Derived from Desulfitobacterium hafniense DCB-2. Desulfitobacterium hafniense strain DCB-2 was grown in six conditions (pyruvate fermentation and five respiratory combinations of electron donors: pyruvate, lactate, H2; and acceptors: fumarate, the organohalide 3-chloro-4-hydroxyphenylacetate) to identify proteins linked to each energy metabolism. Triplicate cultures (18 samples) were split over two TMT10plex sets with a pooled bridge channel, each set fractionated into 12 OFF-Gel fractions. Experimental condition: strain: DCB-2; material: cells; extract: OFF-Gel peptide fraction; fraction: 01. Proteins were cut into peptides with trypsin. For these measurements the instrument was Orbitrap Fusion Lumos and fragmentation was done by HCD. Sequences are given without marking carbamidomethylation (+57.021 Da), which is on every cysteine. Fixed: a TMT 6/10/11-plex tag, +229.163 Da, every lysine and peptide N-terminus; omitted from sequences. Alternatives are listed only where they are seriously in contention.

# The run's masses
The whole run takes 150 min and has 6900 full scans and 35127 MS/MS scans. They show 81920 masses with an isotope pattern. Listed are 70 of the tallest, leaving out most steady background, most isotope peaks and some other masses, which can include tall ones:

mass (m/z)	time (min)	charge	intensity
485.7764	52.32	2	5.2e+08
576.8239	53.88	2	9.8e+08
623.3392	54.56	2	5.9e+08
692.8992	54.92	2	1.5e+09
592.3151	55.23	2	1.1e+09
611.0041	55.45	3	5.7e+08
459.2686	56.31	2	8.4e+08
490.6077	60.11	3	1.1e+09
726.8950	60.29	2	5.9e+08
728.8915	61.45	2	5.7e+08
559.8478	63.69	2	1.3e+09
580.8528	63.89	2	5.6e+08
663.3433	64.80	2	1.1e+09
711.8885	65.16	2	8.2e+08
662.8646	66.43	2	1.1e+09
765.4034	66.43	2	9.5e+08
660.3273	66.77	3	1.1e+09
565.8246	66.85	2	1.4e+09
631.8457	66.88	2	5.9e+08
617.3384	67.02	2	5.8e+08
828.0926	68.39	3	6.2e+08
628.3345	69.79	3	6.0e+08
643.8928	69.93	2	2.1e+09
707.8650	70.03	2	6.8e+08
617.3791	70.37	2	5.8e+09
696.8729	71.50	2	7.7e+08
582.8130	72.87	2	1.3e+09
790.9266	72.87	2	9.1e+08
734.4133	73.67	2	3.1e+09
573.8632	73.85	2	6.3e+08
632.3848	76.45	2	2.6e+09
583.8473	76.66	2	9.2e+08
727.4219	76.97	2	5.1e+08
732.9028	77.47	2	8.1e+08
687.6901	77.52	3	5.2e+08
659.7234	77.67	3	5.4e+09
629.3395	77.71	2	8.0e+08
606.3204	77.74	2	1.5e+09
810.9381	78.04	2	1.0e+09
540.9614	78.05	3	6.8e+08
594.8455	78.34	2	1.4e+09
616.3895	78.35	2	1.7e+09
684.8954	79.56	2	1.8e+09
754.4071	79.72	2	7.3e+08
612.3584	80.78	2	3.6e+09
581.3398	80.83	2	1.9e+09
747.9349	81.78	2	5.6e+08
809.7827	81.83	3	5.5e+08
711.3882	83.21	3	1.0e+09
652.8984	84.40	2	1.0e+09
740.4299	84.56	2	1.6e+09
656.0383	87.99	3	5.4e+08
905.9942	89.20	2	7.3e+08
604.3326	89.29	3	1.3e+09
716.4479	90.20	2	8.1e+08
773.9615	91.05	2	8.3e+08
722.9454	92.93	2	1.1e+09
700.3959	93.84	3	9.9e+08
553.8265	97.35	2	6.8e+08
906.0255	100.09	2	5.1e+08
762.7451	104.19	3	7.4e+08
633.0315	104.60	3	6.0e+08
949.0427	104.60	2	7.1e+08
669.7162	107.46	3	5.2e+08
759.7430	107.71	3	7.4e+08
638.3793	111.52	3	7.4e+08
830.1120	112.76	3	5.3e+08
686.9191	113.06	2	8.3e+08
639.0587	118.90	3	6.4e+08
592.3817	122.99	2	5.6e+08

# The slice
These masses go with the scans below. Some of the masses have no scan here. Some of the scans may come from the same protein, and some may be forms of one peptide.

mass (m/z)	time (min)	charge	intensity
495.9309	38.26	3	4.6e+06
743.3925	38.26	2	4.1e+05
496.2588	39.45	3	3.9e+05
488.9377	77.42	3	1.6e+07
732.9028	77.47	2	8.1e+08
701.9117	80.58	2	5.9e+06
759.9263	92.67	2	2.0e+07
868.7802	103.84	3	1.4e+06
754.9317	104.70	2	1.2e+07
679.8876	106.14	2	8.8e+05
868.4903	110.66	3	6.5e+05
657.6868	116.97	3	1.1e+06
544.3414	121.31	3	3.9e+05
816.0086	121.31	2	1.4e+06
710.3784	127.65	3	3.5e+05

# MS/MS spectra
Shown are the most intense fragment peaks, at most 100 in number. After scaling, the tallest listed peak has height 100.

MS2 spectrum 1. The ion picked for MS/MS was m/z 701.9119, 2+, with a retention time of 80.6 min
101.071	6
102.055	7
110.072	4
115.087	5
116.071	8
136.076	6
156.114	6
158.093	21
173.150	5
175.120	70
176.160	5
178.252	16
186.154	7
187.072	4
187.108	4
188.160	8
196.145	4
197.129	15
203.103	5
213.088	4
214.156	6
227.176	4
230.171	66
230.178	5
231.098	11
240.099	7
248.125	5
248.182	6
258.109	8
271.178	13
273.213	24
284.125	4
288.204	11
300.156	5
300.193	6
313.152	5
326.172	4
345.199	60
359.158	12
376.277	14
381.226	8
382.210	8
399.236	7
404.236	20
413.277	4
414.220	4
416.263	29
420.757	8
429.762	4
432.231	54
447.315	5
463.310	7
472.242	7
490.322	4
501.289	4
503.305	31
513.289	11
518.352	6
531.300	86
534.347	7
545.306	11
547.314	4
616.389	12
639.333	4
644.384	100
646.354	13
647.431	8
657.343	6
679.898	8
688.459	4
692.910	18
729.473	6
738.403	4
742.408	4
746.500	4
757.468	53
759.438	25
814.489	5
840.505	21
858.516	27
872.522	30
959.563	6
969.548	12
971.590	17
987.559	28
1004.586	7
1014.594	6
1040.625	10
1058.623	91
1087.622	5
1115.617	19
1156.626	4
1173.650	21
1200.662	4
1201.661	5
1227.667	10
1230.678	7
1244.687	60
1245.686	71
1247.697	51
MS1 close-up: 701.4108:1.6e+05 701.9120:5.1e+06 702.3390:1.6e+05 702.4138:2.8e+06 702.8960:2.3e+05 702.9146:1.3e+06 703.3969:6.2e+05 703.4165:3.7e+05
Peptide candidates:
#1 DSVILTEQIR (99%)
From: mRNA interferase (Dhaf_1348, B8G286)
Annotation:
m/z 644.384: b4
m/z 1058.623: y9
m/z 531.300: b3
m/z 175.120: y1
m/z 230.171: tag ion
m/z 345.199: b1
m/z 432.231: b2
m/z 757.468: b5
m/z 503.305: a3
m/z 872.522: y7
m/z 416.263: y3
m/z 987.559: b7
m/z 858.516: b6
m/z 759.438: y6
m/z 840.505: b6-H2O
m/z 158.093: y1-NH3
m/z 404.236: a2
m/z 1115.617: b8
m/z 692.910: prec-H2O++
m/z 971.590: y8
m/z 271.178: y2-NH3
m/z 646.354: y5
m/z 359.158: int. TEQ
m/z 616.389: a4
m/z 969.548: b7-H2O
m/z 513.289: b3-H2O
m/z 545.306: y4
m/z 288.204: y2
m/z 231.098: int. TE
m/z 258.109: int. EQ
m/z 240.099: int. EQ-H2O
m/z 472.242: int. LTEQ
m/z 102.055: imm E
m/z 399.236: y3-NH3
m/z 300.193: int. SVI
m/z 729.473: a5
m/z 101.071: imm Q
m/z 959.563: a7
m/z 203.103: int. TE-CO
m/z 1087.622: a8
m/z 742.408: y6-NH3
m/z 187.108: int. SV
m/z 213.088: int. TE-H2O
m/z 227.176: int. IL
m/z 414.220: b2-H2O
m/z 413.277: int. SVIL

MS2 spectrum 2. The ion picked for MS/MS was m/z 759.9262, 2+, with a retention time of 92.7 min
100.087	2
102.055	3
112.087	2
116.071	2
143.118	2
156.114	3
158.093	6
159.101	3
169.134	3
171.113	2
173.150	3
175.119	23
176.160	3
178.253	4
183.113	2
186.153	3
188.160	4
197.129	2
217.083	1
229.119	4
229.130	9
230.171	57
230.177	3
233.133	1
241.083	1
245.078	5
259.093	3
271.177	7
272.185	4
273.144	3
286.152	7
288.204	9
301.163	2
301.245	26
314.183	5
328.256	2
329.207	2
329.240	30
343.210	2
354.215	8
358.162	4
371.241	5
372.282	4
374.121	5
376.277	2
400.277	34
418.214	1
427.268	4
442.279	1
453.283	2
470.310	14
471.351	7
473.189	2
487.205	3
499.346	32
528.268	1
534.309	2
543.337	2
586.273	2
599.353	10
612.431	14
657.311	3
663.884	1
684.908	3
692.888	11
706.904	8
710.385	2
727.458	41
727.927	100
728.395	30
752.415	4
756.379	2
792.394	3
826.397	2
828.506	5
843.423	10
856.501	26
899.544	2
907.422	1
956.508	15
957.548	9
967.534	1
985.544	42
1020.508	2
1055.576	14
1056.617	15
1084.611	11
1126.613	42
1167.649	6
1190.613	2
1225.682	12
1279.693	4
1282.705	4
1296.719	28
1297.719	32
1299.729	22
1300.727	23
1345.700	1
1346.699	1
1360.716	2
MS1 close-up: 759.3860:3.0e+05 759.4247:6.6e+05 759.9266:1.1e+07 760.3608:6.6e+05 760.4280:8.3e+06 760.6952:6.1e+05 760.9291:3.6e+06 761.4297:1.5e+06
Peptide candidates:
#1 VAVLDEEVM[Oxidation]LR (99%)
From: mRNA interferase (Dhaf_1348, B8G286)
Annotation:
m/z 727.927: prec-CH4SO++
m/z 230.171: tag ion
m/z 985.544: b7
m/z 1126.613: y10-CH4SO
m/z 727.458: b5
m/z 400.277: b2
m/z 499.346: b3
m/z 329.240: b1
m/z 728.395: y6-CH4SO
m/z 301.245: a1
m/z 856.501: b6
m/z 175.119: y1
m/z 1056.617: a8
m/z 956.508: y8-CH4SO
m/z 612.431: b4
m/z 1055.576: y9-CH4SO
m/z 470.310: y4-CH4SO
m/z 1084.611: b8
m/z 843.423: y7-CH4SO
m/z 599.353: y5-CH4SO
m/z 288.204: y2
m/z 957.548: a7
m/z 471.351: a3
m/z 271.177: y2-NH3
m/z 1167.649: b9-CH4SO
m/z 158.093: y1-NH3
m/z 371.241: y3-CH4SO
m/z 374.121: int. DEE
m/z 828.506: a6
m/z 372.282: a2
m/z 358.162: int. LDE
m/z 102.055: imm E
m/z 792.394: y6
m/z 487.205: int. LDEE
m/z 1190.613: y10
m/z 1020.508: y8
m/z 473.189: int. DEEV
m/z 534.309: y4
m/z 112.087: imm R-NH3
m/z 907.422: y7
m/z 418.214: y3-NH3
m/z 967.534: b7-H2O

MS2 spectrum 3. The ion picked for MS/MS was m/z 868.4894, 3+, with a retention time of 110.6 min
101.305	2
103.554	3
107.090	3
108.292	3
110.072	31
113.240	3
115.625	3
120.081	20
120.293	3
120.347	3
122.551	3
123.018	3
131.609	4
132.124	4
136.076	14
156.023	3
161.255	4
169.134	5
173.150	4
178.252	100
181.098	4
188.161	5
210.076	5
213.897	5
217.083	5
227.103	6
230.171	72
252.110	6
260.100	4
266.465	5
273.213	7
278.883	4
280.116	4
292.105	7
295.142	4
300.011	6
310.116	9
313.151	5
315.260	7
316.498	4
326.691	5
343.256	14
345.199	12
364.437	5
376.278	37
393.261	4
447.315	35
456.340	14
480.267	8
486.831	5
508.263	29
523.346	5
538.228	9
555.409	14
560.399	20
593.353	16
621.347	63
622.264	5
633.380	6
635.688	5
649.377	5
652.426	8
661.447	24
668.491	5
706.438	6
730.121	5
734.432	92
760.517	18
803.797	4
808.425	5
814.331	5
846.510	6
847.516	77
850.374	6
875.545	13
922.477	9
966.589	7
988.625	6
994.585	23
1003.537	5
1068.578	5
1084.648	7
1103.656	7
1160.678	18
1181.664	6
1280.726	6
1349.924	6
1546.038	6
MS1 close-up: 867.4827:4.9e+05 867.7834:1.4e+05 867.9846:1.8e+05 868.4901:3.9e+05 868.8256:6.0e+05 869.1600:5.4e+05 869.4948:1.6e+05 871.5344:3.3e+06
Peptide candidates:
#1 DYIIIFPTNHGDLDVTIAK (99%)
From: Uncharacterized protein (Dhaf_4679, B8FXS5)
Annotation:
m/z 734.432: b4
m/z 847.516: b5
m/z 230.171: tag ion
m/z 621.347: b3
m/z 376.278: y1
m/z 447.315: y2
m/z 110.072: imm H
m/z 508.263: b2
m/z 661.447: y4
m/z 994.585: b6
m/z 120.081: imm F
m/z 560.399: y3
m/z 1160.678: y9
m/z 760.517: y5
m/z 593.353: a3
m/z 136.076: imm Y
m/z 875.545: y6
m/z 345.199: b1
m/z 310.116: int. HGD
m/z 922.477: b14++
m/z 480.267: a2
m/z 966.589: a6
m/z 1103.656: y8
m/z 706.438: a4
m/z 988.625: y7
m/z 252.110: int. NH
m/z 622.264: int. PTNHGD
m/z 808.425: b12++
m/z 313.151: int. PTN
m/z 649.377: y10++
m/z 295.142: int. PTN-H2O

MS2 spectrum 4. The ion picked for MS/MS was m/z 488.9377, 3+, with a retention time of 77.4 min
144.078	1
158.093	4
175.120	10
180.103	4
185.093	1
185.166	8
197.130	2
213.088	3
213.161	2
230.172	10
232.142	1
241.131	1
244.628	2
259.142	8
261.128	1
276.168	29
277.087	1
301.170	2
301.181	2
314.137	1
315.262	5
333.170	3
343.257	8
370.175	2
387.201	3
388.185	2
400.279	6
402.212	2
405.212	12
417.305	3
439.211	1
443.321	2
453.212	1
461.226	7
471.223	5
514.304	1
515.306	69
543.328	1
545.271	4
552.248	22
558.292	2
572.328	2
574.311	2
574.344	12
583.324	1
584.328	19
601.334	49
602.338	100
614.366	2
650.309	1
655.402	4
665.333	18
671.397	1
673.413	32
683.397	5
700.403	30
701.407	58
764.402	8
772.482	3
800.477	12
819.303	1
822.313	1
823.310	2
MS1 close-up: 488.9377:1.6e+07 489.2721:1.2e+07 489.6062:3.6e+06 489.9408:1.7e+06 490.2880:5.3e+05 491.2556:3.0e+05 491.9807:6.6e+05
Peptide candidates:
#1 IGDSVVIM[Oxidation]ETR (99%)
From: Small ribosomal subunit protein uS17 (rpsQ, B8G1X5)
Annotation:
m/z 602.338: b4
m/z 515.306: b3
m/z 701.407: b5
m/z 601.334: y5-CH4SO
m/z 673.413: a5
m/z 700.403: y6-CH4SO
m/z 276.168: y2
m/z 552.248: y4
m/z 584.328: b4-H2O
m/z 665.333: y5
m/z 574.344: a4
m/z 800.477: b6
m/z 405.212: y3
m/z 175.120: y1
m/z 230.172: tag ion
m/z 185.166: int. VI-CO
m/z 259.142: y2-NH3
m/z 764.402: y6
m/z 343.257: b1
m/z 400.279: b2
m/z 683.397: b5-H2O
m/z 315.262: a1
m/z 158.093: y1-NH3
m/z 387.201: y3-H2O
m/z 772.482: a6
m/z 333.170: y5++
m/z 301.170: y5-CH4SO++
m/z 213.161: int. VI
m/z 388.185: y3-NH3
m/z 277.087: int. M[Oxidation]E
m/z 261.128: int. IM[Oxidation]

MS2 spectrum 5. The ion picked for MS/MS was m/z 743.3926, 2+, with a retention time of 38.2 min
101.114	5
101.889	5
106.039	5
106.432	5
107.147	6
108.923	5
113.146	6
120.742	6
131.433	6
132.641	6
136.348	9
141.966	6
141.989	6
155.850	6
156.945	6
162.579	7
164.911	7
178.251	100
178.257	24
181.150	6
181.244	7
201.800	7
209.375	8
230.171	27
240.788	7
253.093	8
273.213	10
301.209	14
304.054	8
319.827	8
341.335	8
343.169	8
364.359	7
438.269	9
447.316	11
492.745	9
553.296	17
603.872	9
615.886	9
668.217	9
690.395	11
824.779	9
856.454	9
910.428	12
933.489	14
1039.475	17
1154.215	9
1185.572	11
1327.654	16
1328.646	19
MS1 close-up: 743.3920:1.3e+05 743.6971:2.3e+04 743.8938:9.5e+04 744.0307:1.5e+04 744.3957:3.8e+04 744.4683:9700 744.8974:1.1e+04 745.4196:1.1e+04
Peptide candidates:
#1 AHDENNEAK (99%)
From: Small ribosomal subunit protein uS17 (rpsQ, B8G1X5)
Annotation:
m/z 230.171: tag ion
m/z 553.296: b3
m/z 1039.475: b7
m/z 301.209: b1
m/z 933.489: y6
m/z 910.428: b6
m/z 447.316: y2
m/z 1185.572: y8
m/z 273.213: a1
m/z 438.269: b2

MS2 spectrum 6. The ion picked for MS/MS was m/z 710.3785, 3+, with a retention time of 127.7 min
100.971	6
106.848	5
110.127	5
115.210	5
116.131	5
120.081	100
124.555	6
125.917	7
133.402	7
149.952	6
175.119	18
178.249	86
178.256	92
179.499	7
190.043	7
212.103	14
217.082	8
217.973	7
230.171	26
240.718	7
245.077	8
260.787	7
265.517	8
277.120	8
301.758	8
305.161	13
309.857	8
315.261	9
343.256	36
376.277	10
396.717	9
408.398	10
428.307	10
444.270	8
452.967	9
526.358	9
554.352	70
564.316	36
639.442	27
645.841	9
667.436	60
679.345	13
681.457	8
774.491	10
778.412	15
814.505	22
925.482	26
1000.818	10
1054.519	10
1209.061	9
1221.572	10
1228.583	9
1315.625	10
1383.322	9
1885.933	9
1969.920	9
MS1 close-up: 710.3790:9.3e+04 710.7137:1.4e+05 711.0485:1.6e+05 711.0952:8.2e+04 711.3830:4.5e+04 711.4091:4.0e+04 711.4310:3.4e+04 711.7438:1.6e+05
Peptide candidates:
#1 LPNLFSSSEFVDEIFR (99%)
From: Uncharacterized protein (Dhaf_4181, B8FTU7)
Annotation:
m/z 120.081: imm F
m/z 554.352: b3
m/z 667.436: b4
m/z 564.316: y4
m/z 343.256: b1
m/z 639.442: a4
m/z 230.171: tag ion
m/z 925.482: y7
m/z 814.505: b5
m/z 175.119: y1
m/z 778.412: y6
m/z 212.103: int. PN
m/z 679.345: y5
m/z 305.161: y2-NH3
m/z 1315.625: y11
m/z 1054.519: y8
m/z 1228.583: y10
m/z 526.358: a3
m/z 315.261: a1
m/z 245.077: int. DE
m/z 277.120: int. EF
m/z 217.082: int. SE

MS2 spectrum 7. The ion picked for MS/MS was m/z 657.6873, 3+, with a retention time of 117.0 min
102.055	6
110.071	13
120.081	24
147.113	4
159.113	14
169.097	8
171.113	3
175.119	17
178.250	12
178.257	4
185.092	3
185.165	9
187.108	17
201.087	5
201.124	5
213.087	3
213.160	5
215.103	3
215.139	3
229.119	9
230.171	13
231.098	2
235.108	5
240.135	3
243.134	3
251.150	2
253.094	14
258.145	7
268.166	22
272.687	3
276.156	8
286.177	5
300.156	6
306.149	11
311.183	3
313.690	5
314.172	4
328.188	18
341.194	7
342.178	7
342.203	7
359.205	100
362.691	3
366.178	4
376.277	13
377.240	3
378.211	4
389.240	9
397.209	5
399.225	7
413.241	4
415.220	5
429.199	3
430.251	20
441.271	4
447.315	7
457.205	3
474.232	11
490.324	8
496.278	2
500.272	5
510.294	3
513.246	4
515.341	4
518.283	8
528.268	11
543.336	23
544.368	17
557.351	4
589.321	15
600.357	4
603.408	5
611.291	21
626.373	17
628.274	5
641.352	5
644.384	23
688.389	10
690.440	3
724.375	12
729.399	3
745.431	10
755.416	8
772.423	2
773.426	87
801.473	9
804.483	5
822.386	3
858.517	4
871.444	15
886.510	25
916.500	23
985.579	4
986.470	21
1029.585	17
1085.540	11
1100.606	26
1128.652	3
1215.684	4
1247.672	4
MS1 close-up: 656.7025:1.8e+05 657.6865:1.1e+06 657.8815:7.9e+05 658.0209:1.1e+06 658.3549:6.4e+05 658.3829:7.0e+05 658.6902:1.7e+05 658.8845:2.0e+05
Peptide candidates:
#1 EALTEIVDFLHDPSR (99%)
From: ATP-dependent zinc metalloprotease FtsH (ftsH, B8G231)
Annotation:
m/z 359.205: y3
m/z 773.426: b5
m/z 1100.606: b8
m/z 886.510: b6
m/z 120.081: imm F
m/z 644.384: b4
m/z 543.336: b3
m/z 268.166: int. ALT-H2O
m/z 986.470: y8
m/z 611.291: y5
m/z 430.251: b2
m/z 328.188: int. IVD
m/z 175.119: y1
m/z 626.373: b4-H2O
m/z 187.108: int. VD-CO
m/z 871.444: y7
m/z 253.094: int. HD
m/z 110.071: imm H
m/z 230.171: tag ion
m/z 724.375: y6
m/z 1085.540: y9
m/z 306.149: y5++
m/z 474.232: y4
m/z 745.431: a5
m/z 185.165: int. IV-CO
m/z 755.416: b5-H2O
m/z 342.178: y3-NH3
m/z 341.194: y3-H2O
m/z 342.203: int. EIV
m/z 102.055: imm E
m/z 286.177: int. ALT
m/z 415.220: int. ALTE
m/z 213.160: int. IV
m/z 1247.672: b9
m/z 985.579: b7
m/z 366.178: int. LHD
m/z 515.341: a3
m/z 858.517: a6
m/z 513.246: int. DFLH
m/z 243.134: int. EI
m/z 213.087: int. DP
m/z 215.139: int. LT
m/z 215.103: int. VD
m/z 185.092: int. PS
m/z 362.691: y6++
m/z 457.205: y4-NH3
m/z 231.098: int. TE
m/z 251.150: int. LH

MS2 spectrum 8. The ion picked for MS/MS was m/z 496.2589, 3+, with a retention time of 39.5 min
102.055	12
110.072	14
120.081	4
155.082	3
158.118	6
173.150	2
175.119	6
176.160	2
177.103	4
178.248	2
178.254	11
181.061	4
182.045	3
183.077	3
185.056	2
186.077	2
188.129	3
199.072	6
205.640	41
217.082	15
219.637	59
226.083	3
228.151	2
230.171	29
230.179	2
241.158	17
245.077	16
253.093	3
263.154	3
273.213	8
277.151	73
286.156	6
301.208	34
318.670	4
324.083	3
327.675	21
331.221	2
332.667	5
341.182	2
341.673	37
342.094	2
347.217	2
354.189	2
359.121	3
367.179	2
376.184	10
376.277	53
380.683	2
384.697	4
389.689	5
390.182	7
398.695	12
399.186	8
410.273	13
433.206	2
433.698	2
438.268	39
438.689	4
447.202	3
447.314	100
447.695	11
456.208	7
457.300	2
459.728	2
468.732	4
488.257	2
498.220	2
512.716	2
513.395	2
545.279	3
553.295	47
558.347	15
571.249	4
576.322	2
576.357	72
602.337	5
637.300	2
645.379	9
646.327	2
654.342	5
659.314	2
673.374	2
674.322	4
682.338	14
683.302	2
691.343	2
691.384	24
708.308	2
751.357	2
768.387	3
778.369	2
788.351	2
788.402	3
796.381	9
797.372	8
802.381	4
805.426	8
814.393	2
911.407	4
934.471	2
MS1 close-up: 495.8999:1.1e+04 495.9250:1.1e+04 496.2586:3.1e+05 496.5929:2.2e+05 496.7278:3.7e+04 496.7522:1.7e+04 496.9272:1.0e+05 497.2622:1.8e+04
Against scan 5, the neutral mass is about 0.98 Da heavier. Shared peaks include scan 5's b1, b2, b3 and y2. Moved by the same mass: that scan's b6 to 911.407, y6 to 934.471.
Peptide candidates:
#1 AHDENN[Deamidated]EAK (99%)
From: Small ribosomal subunit protein uS17 (rpsQ, B8G1X5)
Annotation:
m/z 447.314: y2
m/z 277.151: b3++
m/z 576.357: y3
m/z 219.637: b2++
m/z 376.277: y1
m/z 553.295: b3
m/z 438.268: b2
m/z 341.673: b4++
m/z 301.208: b1
m/z 230.171: tag ion
m/z 691.384: y4
m/z 245.077: int. DE
m/z 558.347: y3-H2O
m/z 217.082: int. DE-CO
m/z 682.338: b4
m/z 110.072: imm H
m/z 410.273: a2
m/z 398.695: b5++
m/z 102.055: imm E
m/z 447.695: b6-NH3++
m/z 796.381: b5
m/z 805.426: y5
m/z 273.213: a1
m/z 456.208: b6++
m/z 390.182: b5-NH3++
m/z 389.689: b5-H2O++
m/z 332.667: b4-H2O++
m/z 654.342: a4
m/z 911.407: b6
m/z 768.387: a5
m/z 253.093: int. HD
m/z 788.402: y5-NH3
m/z 359.121: int. DEN
m/z 447.202: b6-H2O++
m/z 673.374: y4-H2O
m/z 934.471: y6
m/z 778.369: b5-H2O

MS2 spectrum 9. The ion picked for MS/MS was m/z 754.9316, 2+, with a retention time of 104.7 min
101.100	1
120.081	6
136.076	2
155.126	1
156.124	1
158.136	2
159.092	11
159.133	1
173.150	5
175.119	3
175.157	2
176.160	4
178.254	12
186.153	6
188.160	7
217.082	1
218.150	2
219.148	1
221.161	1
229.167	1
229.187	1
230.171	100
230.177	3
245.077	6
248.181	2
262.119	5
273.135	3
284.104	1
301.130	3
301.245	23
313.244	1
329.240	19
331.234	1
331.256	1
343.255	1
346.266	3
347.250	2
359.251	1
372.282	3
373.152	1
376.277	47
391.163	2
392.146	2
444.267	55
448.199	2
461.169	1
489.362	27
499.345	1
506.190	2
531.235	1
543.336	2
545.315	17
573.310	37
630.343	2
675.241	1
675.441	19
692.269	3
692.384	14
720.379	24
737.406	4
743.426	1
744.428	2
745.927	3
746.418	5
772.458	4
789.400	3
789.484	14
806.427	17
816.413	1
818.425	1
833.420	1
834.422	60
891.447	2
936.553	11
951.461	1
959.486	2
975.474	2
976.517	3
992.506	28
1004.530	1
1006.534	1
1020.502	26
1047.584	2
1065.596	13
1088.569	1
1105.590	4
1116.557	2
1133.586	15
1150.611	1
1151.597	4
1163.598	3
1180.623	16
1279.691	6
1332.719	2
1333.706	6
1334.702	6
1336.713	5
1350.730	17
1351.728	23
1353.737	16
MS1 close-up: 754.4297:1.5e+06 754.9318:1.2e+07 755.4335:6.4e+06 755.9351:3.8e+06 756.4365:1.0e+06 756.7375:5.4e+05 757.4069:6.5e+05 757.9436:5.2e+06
Peptide candidates:
#1 VDEFNWLK (99%)
From: NADH-quinone oxidoreductase subunit K (nuoK, B8FRK0)
Annotation:
m/z 230.171: tag ion
m/z 834.422: b5
m/z 444.267: b2
m/z 376.277: y1
m/z 573.310: b3
m/z 992.506: a6
m/z 489.362: y2
m/z 1020.502: b6
m/z 720.379: b4
m/z 301.245: a1
m/z 675.441: y3
m/z 329.240: b1
m/z 806.427: a5
m/z 545.315: a3
m/z 1180.623: y7
m/z 1133.586: b7
m/z 692.384: a4
m/z 789.484: y4
m/z 1065.596: y6
m/z 159.092: imm W
m/z 936.553: y5
m/z 245.077: int. DE
m/z 120.081: imm F
m/z 746.418: prec-NH3++
m/z 262.119: int. FN
m/z 1105.590: a7
m/z 772.458: y4-NH3
m/z 273.135: int. NW-CO
m/z 745.927: prec-H2O++
m/z 301.130: int. NW
m/z 1163.598: y7-NH3
m/z 392.146: int. DEF
m/z 506.190: int. DEFN
m/z 1116.557: b7-NH3
m/z 391.163: int. EFN
m/z 448.199: int. FNW
m/z 1047.584: y6-H2O
m/z 217.082: int. DE-CO
m/z 373.152: int. EFN-H2O
m/z 359.251: y1-NH3
m/z 816.413: b5-H2O

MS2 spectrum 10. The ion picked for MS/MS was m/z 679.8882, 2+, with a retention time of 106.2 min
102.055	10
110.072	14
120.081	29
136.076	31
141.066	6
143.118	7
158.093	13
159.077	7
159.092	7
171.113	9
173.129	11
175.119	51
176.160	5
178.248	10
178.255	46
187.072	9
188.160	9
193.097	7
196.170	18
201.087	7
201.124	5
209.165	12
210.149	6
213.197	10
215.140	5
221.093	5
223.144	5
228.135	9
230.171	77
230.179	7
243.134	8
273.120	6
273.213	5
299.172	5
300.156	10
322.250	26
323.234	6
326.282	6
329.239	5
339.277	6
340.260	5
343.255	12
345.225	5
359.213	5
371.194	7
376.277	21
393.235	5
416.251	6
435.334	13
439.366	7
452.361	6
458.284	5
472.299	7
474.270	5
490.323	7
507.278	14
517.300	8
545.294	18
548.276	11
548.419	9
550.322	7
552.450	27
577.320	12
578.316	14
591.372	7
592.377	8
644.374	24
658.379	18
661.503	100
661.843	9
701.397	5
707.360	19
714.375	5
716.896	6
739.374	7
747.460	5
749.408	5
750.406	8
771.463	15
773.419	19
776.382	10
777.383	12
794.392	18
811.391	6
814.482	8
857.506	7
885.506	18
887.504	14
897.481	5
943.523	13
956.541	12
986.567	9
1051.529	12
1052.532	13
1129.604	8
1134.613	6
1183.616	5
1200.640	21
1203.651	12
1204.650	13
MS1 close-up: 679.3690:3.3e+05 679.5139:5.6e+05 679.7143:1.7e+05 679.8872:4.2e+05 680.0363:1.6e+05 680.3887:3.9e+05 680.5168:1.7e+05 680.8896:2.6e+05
Peptide candidates:
#1 WEILNAIDR (99%)
From: Radical SAM core domain-containing protein (Dhaf_1335, B8G273)
Annotation:
m/z 230.171: tag ion
m/z 175.119: y1
m/z 658.379: b3
m/z 885.506: b5
m/z 545.294: b2
m/z 771.463: b4
m/z 158.093: y1-NH3
m/z 943.523: y8
m/z 956.541: b6
m/z 102.055: imm E
m/z 814.482: y7
m/z 517.300: a2
m/z 159.092: imm W
m/z 857.506: a5
m/z 273.120: y2-NH3
m/z 416.251: b1
m/z 474.270: y4
m/z 701.397: y6

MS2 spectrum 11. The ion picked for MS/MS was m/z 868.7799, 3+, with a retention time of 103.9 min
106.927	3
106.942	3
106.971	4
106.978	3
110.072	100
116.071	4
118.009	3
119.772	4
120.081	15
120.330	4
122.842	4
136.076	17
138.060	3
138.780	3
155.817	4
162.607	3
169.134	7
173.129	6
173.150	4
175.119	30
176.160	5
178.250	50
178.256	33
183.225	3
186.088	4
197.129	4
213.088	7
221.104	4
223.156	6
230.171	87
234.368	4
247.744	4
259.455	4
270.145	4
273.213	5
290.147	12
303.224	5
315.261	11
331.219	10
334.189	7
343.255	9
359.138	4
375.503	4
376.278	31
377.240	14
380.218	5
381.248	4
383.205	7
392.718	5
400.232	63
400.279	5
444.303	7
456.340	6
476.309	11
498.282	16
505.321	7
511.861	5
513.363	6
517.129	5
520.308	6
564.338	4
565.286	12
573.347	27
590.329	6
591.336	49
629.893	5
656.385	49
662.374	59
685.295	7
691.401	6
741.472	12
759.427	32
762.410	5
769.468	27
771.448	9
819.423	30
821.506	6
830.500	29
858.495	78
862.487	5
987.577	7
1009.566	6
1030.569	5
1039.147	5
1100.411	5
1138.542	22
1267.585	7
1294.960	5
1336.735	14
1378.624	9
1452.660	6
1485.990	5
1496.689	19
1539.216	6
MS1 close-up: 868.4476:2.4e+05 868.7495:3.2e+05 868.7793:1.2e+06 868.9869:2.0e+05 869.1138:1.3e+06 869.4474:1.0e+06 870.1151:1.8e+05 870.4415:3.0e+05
Peptide candidates:
#1 FVDAPVHITQEGFDSLSLEDR (99%)
From: Prokaryotic membrane lipoprotein lipid attachment site profile (Dhaf_2988, B8FYT8)
Annotation:
m/z 110.072: imm H
m/z 230.171: tag ion
m/z 858.495: b6
m/z 662.374: b4
m/z 591.336: b3
m/z 759.427: b5
m/z 175.119: y1
m/z 819.423: y7
m/z 830.500: a6
m/z 1138.542: y10
m/z 1496.689: y13
m/z 498.282: b7++
m/z 120.081: imm F
m/z 377.240: b1
m/z 290.147: y2
m/z 476.309: b2
m/z 1378.624: y12-NH3
m/z 1267.585: y11
m/z 334.189: int. PVH
m/z 762.410: b12++

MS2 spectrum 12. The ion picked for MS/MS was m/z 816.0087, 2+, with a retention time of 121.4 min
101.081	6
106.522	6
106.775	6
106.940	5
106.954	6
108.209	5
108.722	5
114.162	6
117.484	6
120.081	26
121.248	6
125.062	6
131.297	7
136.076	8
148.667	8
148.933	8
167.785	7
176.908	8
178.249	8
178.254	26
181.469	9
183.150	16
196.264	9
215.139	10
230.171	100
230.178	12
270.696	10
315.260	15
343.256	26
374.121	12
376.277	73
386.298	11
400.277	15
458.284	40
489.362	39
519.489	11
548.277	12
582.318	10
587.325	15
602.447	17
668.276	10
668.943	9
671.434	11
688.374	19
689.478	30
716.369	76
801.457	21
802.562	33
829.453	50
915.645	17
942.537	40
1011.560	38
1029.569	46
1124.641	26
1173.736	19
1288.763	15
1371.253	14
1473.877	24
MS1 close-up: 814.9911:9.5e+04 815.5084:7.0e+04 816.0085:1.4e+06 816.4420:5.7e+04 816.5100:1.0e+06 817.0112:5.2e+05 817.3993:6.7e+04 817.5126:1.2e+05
Peptide candidates:
#1 IDEEILSIIK (99%)
From: ATP-dependent zinc metalloprotease FtsH (ftsH, B8G231)
Annotation:
m/z 230.171: tag ion
m/z 716.369: b4
m/z 376.277: y1
m/z 829.453: b5
m/z 1029.569: b7
m/z 458.284: b2
m/z 942.537: b6
m/z 489.362: y2
m/z 1011.560: b7-H2O
m/z 802.562: y5
m/z 689.478: y4
m/z 343.256: b1
m/z 1124.641: b8-H2O
m/z 801.457: a5
m/z 688.374: a4
m/z 1173.736: y8
m/z 602.447: y3
m/z 915.645: y6
m/z 315.260: a1
m/z 587.325: b3
m/z 1288.763: y9
m/z 374.121: int. DEE

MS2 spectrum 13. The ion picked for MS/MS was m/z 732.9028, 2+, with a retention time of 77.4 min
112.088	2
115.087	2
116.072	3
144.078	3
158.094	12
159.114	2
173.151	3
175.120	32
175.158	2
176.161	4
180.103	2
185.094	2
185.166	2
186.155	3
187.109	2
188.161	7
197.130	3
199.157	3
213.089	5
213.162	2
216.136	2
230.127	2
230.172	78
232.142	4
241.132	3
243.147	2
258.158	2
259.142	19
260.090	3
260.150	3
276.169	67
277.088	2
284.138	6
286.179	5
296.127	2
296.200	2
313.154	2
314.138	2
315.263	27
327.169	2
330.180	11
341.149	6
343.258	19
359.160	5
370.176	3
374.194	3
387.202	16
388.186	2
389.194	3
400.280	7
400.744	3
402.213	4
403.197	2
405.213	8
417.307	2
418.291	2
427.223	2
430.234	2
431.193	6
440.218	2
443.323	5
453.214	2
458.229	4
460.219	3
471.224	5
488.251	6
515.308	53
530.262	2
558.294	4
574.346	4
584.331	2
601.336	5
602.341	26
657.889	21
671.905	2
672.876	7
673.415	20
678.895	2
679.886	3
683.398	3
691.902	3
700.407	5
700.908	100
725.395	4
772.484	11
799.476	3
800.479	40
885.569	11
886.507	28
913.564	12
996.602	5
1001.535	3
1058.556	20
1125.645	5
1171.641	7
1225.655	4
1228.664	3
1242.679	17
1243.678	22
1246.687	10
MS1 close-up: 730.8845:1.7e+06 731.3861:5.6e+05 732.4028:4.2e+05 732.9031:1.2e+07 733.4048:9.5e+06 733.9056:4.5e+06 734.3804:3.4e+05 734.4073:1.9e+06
The same neutral mass as scan 4, at another charge and at about the same time. Recurring here: that scan's b1, b2, b3, b4, b6, y1, y2 and y3.
Peptide candidates:
#1 IGDSVVIM[Oxidation]ETR (99%)
From: Small ribosomal subunit protein uS17 (rpsQ, B8G1X5)
Annotation:
m/z 700.908: prec-CH4SO++
m/z 230.172: tag ion
m/z 276.169: y2
m/z 515.308: b3
m/z 800.479: b6
m/z 175.120: y1
m/z 886.507: y8-CH4SO
m/z 315.263: a1
m/z 602.341: b4
m/z 1058.556: y10-CH4SO
m/z 343.258: b1
m/z 259.142: y2-NH3
m/z 387.202: y3-H2O
m/z 913.564: b7
m/z 158.094: y1-NH3
m/z 772.484: a6
m/z 885.569: a7
m/z 405.213: y3
m/z 1171.641: b9-H2O
m/z 400.280: b2
m/z 488.251: y4-CH4SO
m/z 996.602: b8-CH4SO
m/z 1125.645: b9-CH4SO
m/z 601.336: y5-CH4SO
m/z 286.179: int. SVV
m/z 700.407: y6-CH4SO
m/z 359.160: int. GDSV
m/z 574.346: a4
m/z 683.398: b5-H2O
m/z 799.476: y7-CH4SO
m/z 374.194: y6-NH3++
m/z 260.090: int. GDS
m/z 1001.535: y9-CH4SO
m/z 584.331: b4-H2O
m/z 388.186: y3-NH3
m/z 112.088: imm R-NH3
m/z 258.158: y2-H2O

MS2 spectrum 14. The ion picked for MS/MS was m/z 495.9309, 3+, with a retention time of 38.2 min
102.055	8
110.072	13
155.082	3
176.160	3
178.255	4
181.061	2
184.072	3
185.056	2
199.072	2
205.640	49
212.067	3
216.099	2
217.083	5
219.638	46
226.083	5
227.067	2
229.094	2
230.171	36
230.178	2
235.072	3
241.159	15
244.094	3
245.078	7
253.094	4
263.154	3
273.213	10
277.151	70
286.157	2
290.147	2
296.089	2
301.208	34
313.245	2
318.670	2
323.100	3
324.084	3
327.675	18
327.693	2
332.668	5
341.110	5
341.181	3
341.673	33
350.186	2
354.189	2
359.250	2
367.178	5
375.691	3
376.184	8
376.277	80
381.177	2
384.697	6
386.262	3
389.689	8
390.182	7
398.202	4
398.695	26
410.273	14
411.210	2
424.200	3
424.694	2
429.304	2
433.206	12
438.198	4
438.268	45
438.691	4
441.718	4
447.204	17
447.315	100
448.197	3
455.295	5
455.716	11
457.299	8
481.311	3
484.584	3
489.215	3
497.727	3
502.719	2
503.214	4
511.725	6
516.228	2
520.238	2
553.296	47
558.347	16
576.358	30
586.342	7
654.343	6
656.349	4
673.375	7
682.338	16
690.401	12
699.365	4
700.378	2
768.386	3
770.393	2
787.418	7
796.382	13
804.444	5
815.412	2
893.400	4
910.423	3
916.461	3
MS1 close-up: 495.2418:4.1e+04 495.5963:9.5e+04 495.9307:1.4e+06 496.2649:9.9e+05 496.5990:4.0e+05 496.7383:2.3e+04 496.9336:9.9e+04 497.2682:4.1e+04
The same neutral mass as scan 5, at another charge and at about the same time. The peaks in common include that scan's b1, b2, b3, b6 and y2.
Peptide candidates:
#1 AHDENNEAK (99%)
From: Small ribosomal subunit protein uS17 (rpsQ, B8G1X5)
Annotation:
m/z 447.315: y2
m/z 376.277: y1
m/z 277.151: b3++
m/z 553.296: b3
m/z 219.638: b2++
m/z 438.268: b2
m/z 230.171: tag ion
m/z 301.208: b1
m/z 341.673: b4++
m/z 576.358: y3
m/z 398.695: b5++
m/z 447.204: b6-NH3++
m/z 682.338: b4
m/z 558.347: y3-H2O
m/z 410.273: a2
m/z 796.382: b5
m/z 110.072: imm H
m/z 690.401: y4
m/z 455.716: b6++
m/z 273.213: a1
m/z 389.689: b5-H2O++
m/z 102.055: imm E
m/z 787.418: y5-NH3
m/z 390.182: b5-NH3++
m/z 245.078: int. DE
m/z 673.375: y4-NH3
m/z 511.725: b7-NH3++
m/z 654.343: a4
m/z 226.083: int. EN-H2O
m/z 804.444: y5
m/z 217.083: int. DE-CO
m/z 332.668: b4-H2O++
m/z 893.400: b6-NH3
m/z 253.094: int. HD
m/z 910.423: b6
m/z 768.386: a5
m/z 244.094: int. EN
m/z 916.461: y6-NH3
m/z 216.099: int. EN-CO
m/z 229.094: int. NN
m/z 520.238: b7++
m/z 359.250: y1-NH3
m/z 429.304: y2-H2O
m/z 227.067: int. DE-H2O

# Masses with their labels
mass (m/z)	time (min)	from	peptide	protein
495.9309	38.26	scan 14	AHDENNEAK	rpsQ
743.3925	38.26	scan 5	AHDENNEAK	rpsQ
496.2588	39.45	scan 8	AHDENN[Deamidated]EAK	rpsQ
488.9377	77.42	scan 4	IGDSVVIM[Oxidation]ETR	rpsQ
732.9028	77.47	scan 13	IGDSVVIM[Oxidation]ETR	rpsQ
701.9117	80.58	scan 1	DSVILTEQIR	mRNA interferase (B8G286)
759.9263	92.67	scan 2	VAVLDEEVM[Oxidation]LR	mRNA interferase (B8G286)
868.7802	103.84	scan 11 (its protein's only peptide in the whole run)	FVDAPVHITQEGFDSLSLEDR	Prokaryotic membrane lipoprotein lipid attachment site profile (B8FYT8) (rests on one peptide)
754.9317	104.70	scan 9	VDEFNWLK	nuoK
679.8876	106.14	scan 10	WEILNAIDR	Radical SAM core domain-containing protein (B8G273)
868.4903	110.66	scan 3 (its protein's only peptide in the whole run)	DYIIIFPTNHGDLDVTIAK	Uncharacterized protein (B8FXS5) (rests on one peptide)
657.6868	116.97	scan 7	EALTEIVDFLHDPSR	ftsH
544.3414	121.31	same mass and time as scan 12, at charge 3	IDEEILSIIK	ftsH
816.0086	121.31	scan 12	IDEEILSIIK	ftsH
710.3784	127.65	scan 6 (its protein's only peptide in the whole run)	LPNLFSSSEFVDEIFR	Uncharacterized protein (B8FTU7) (rests on one peptide)

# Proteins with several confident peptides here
- Scans 1 and 2: 2 peptides of mRNA interferase (Dhaf_1348, B8G286). These scans cover residues 72-81 and 92-102 of its 116 residues.
- Scans 4, 5, 8, 13 and 14: 2 peptides of Small ribosomal subunit protein uS17 (rpsQ, B8G1X5). These scans cover residues 47-66 of its 86 residues.
- Scans 7 and 12: 2 peptides of ATP-dependent zinc metalloprotease FtsH (ftsH, B8G231). These scans cover residues 178-192 and 558-567 of its 608 residues.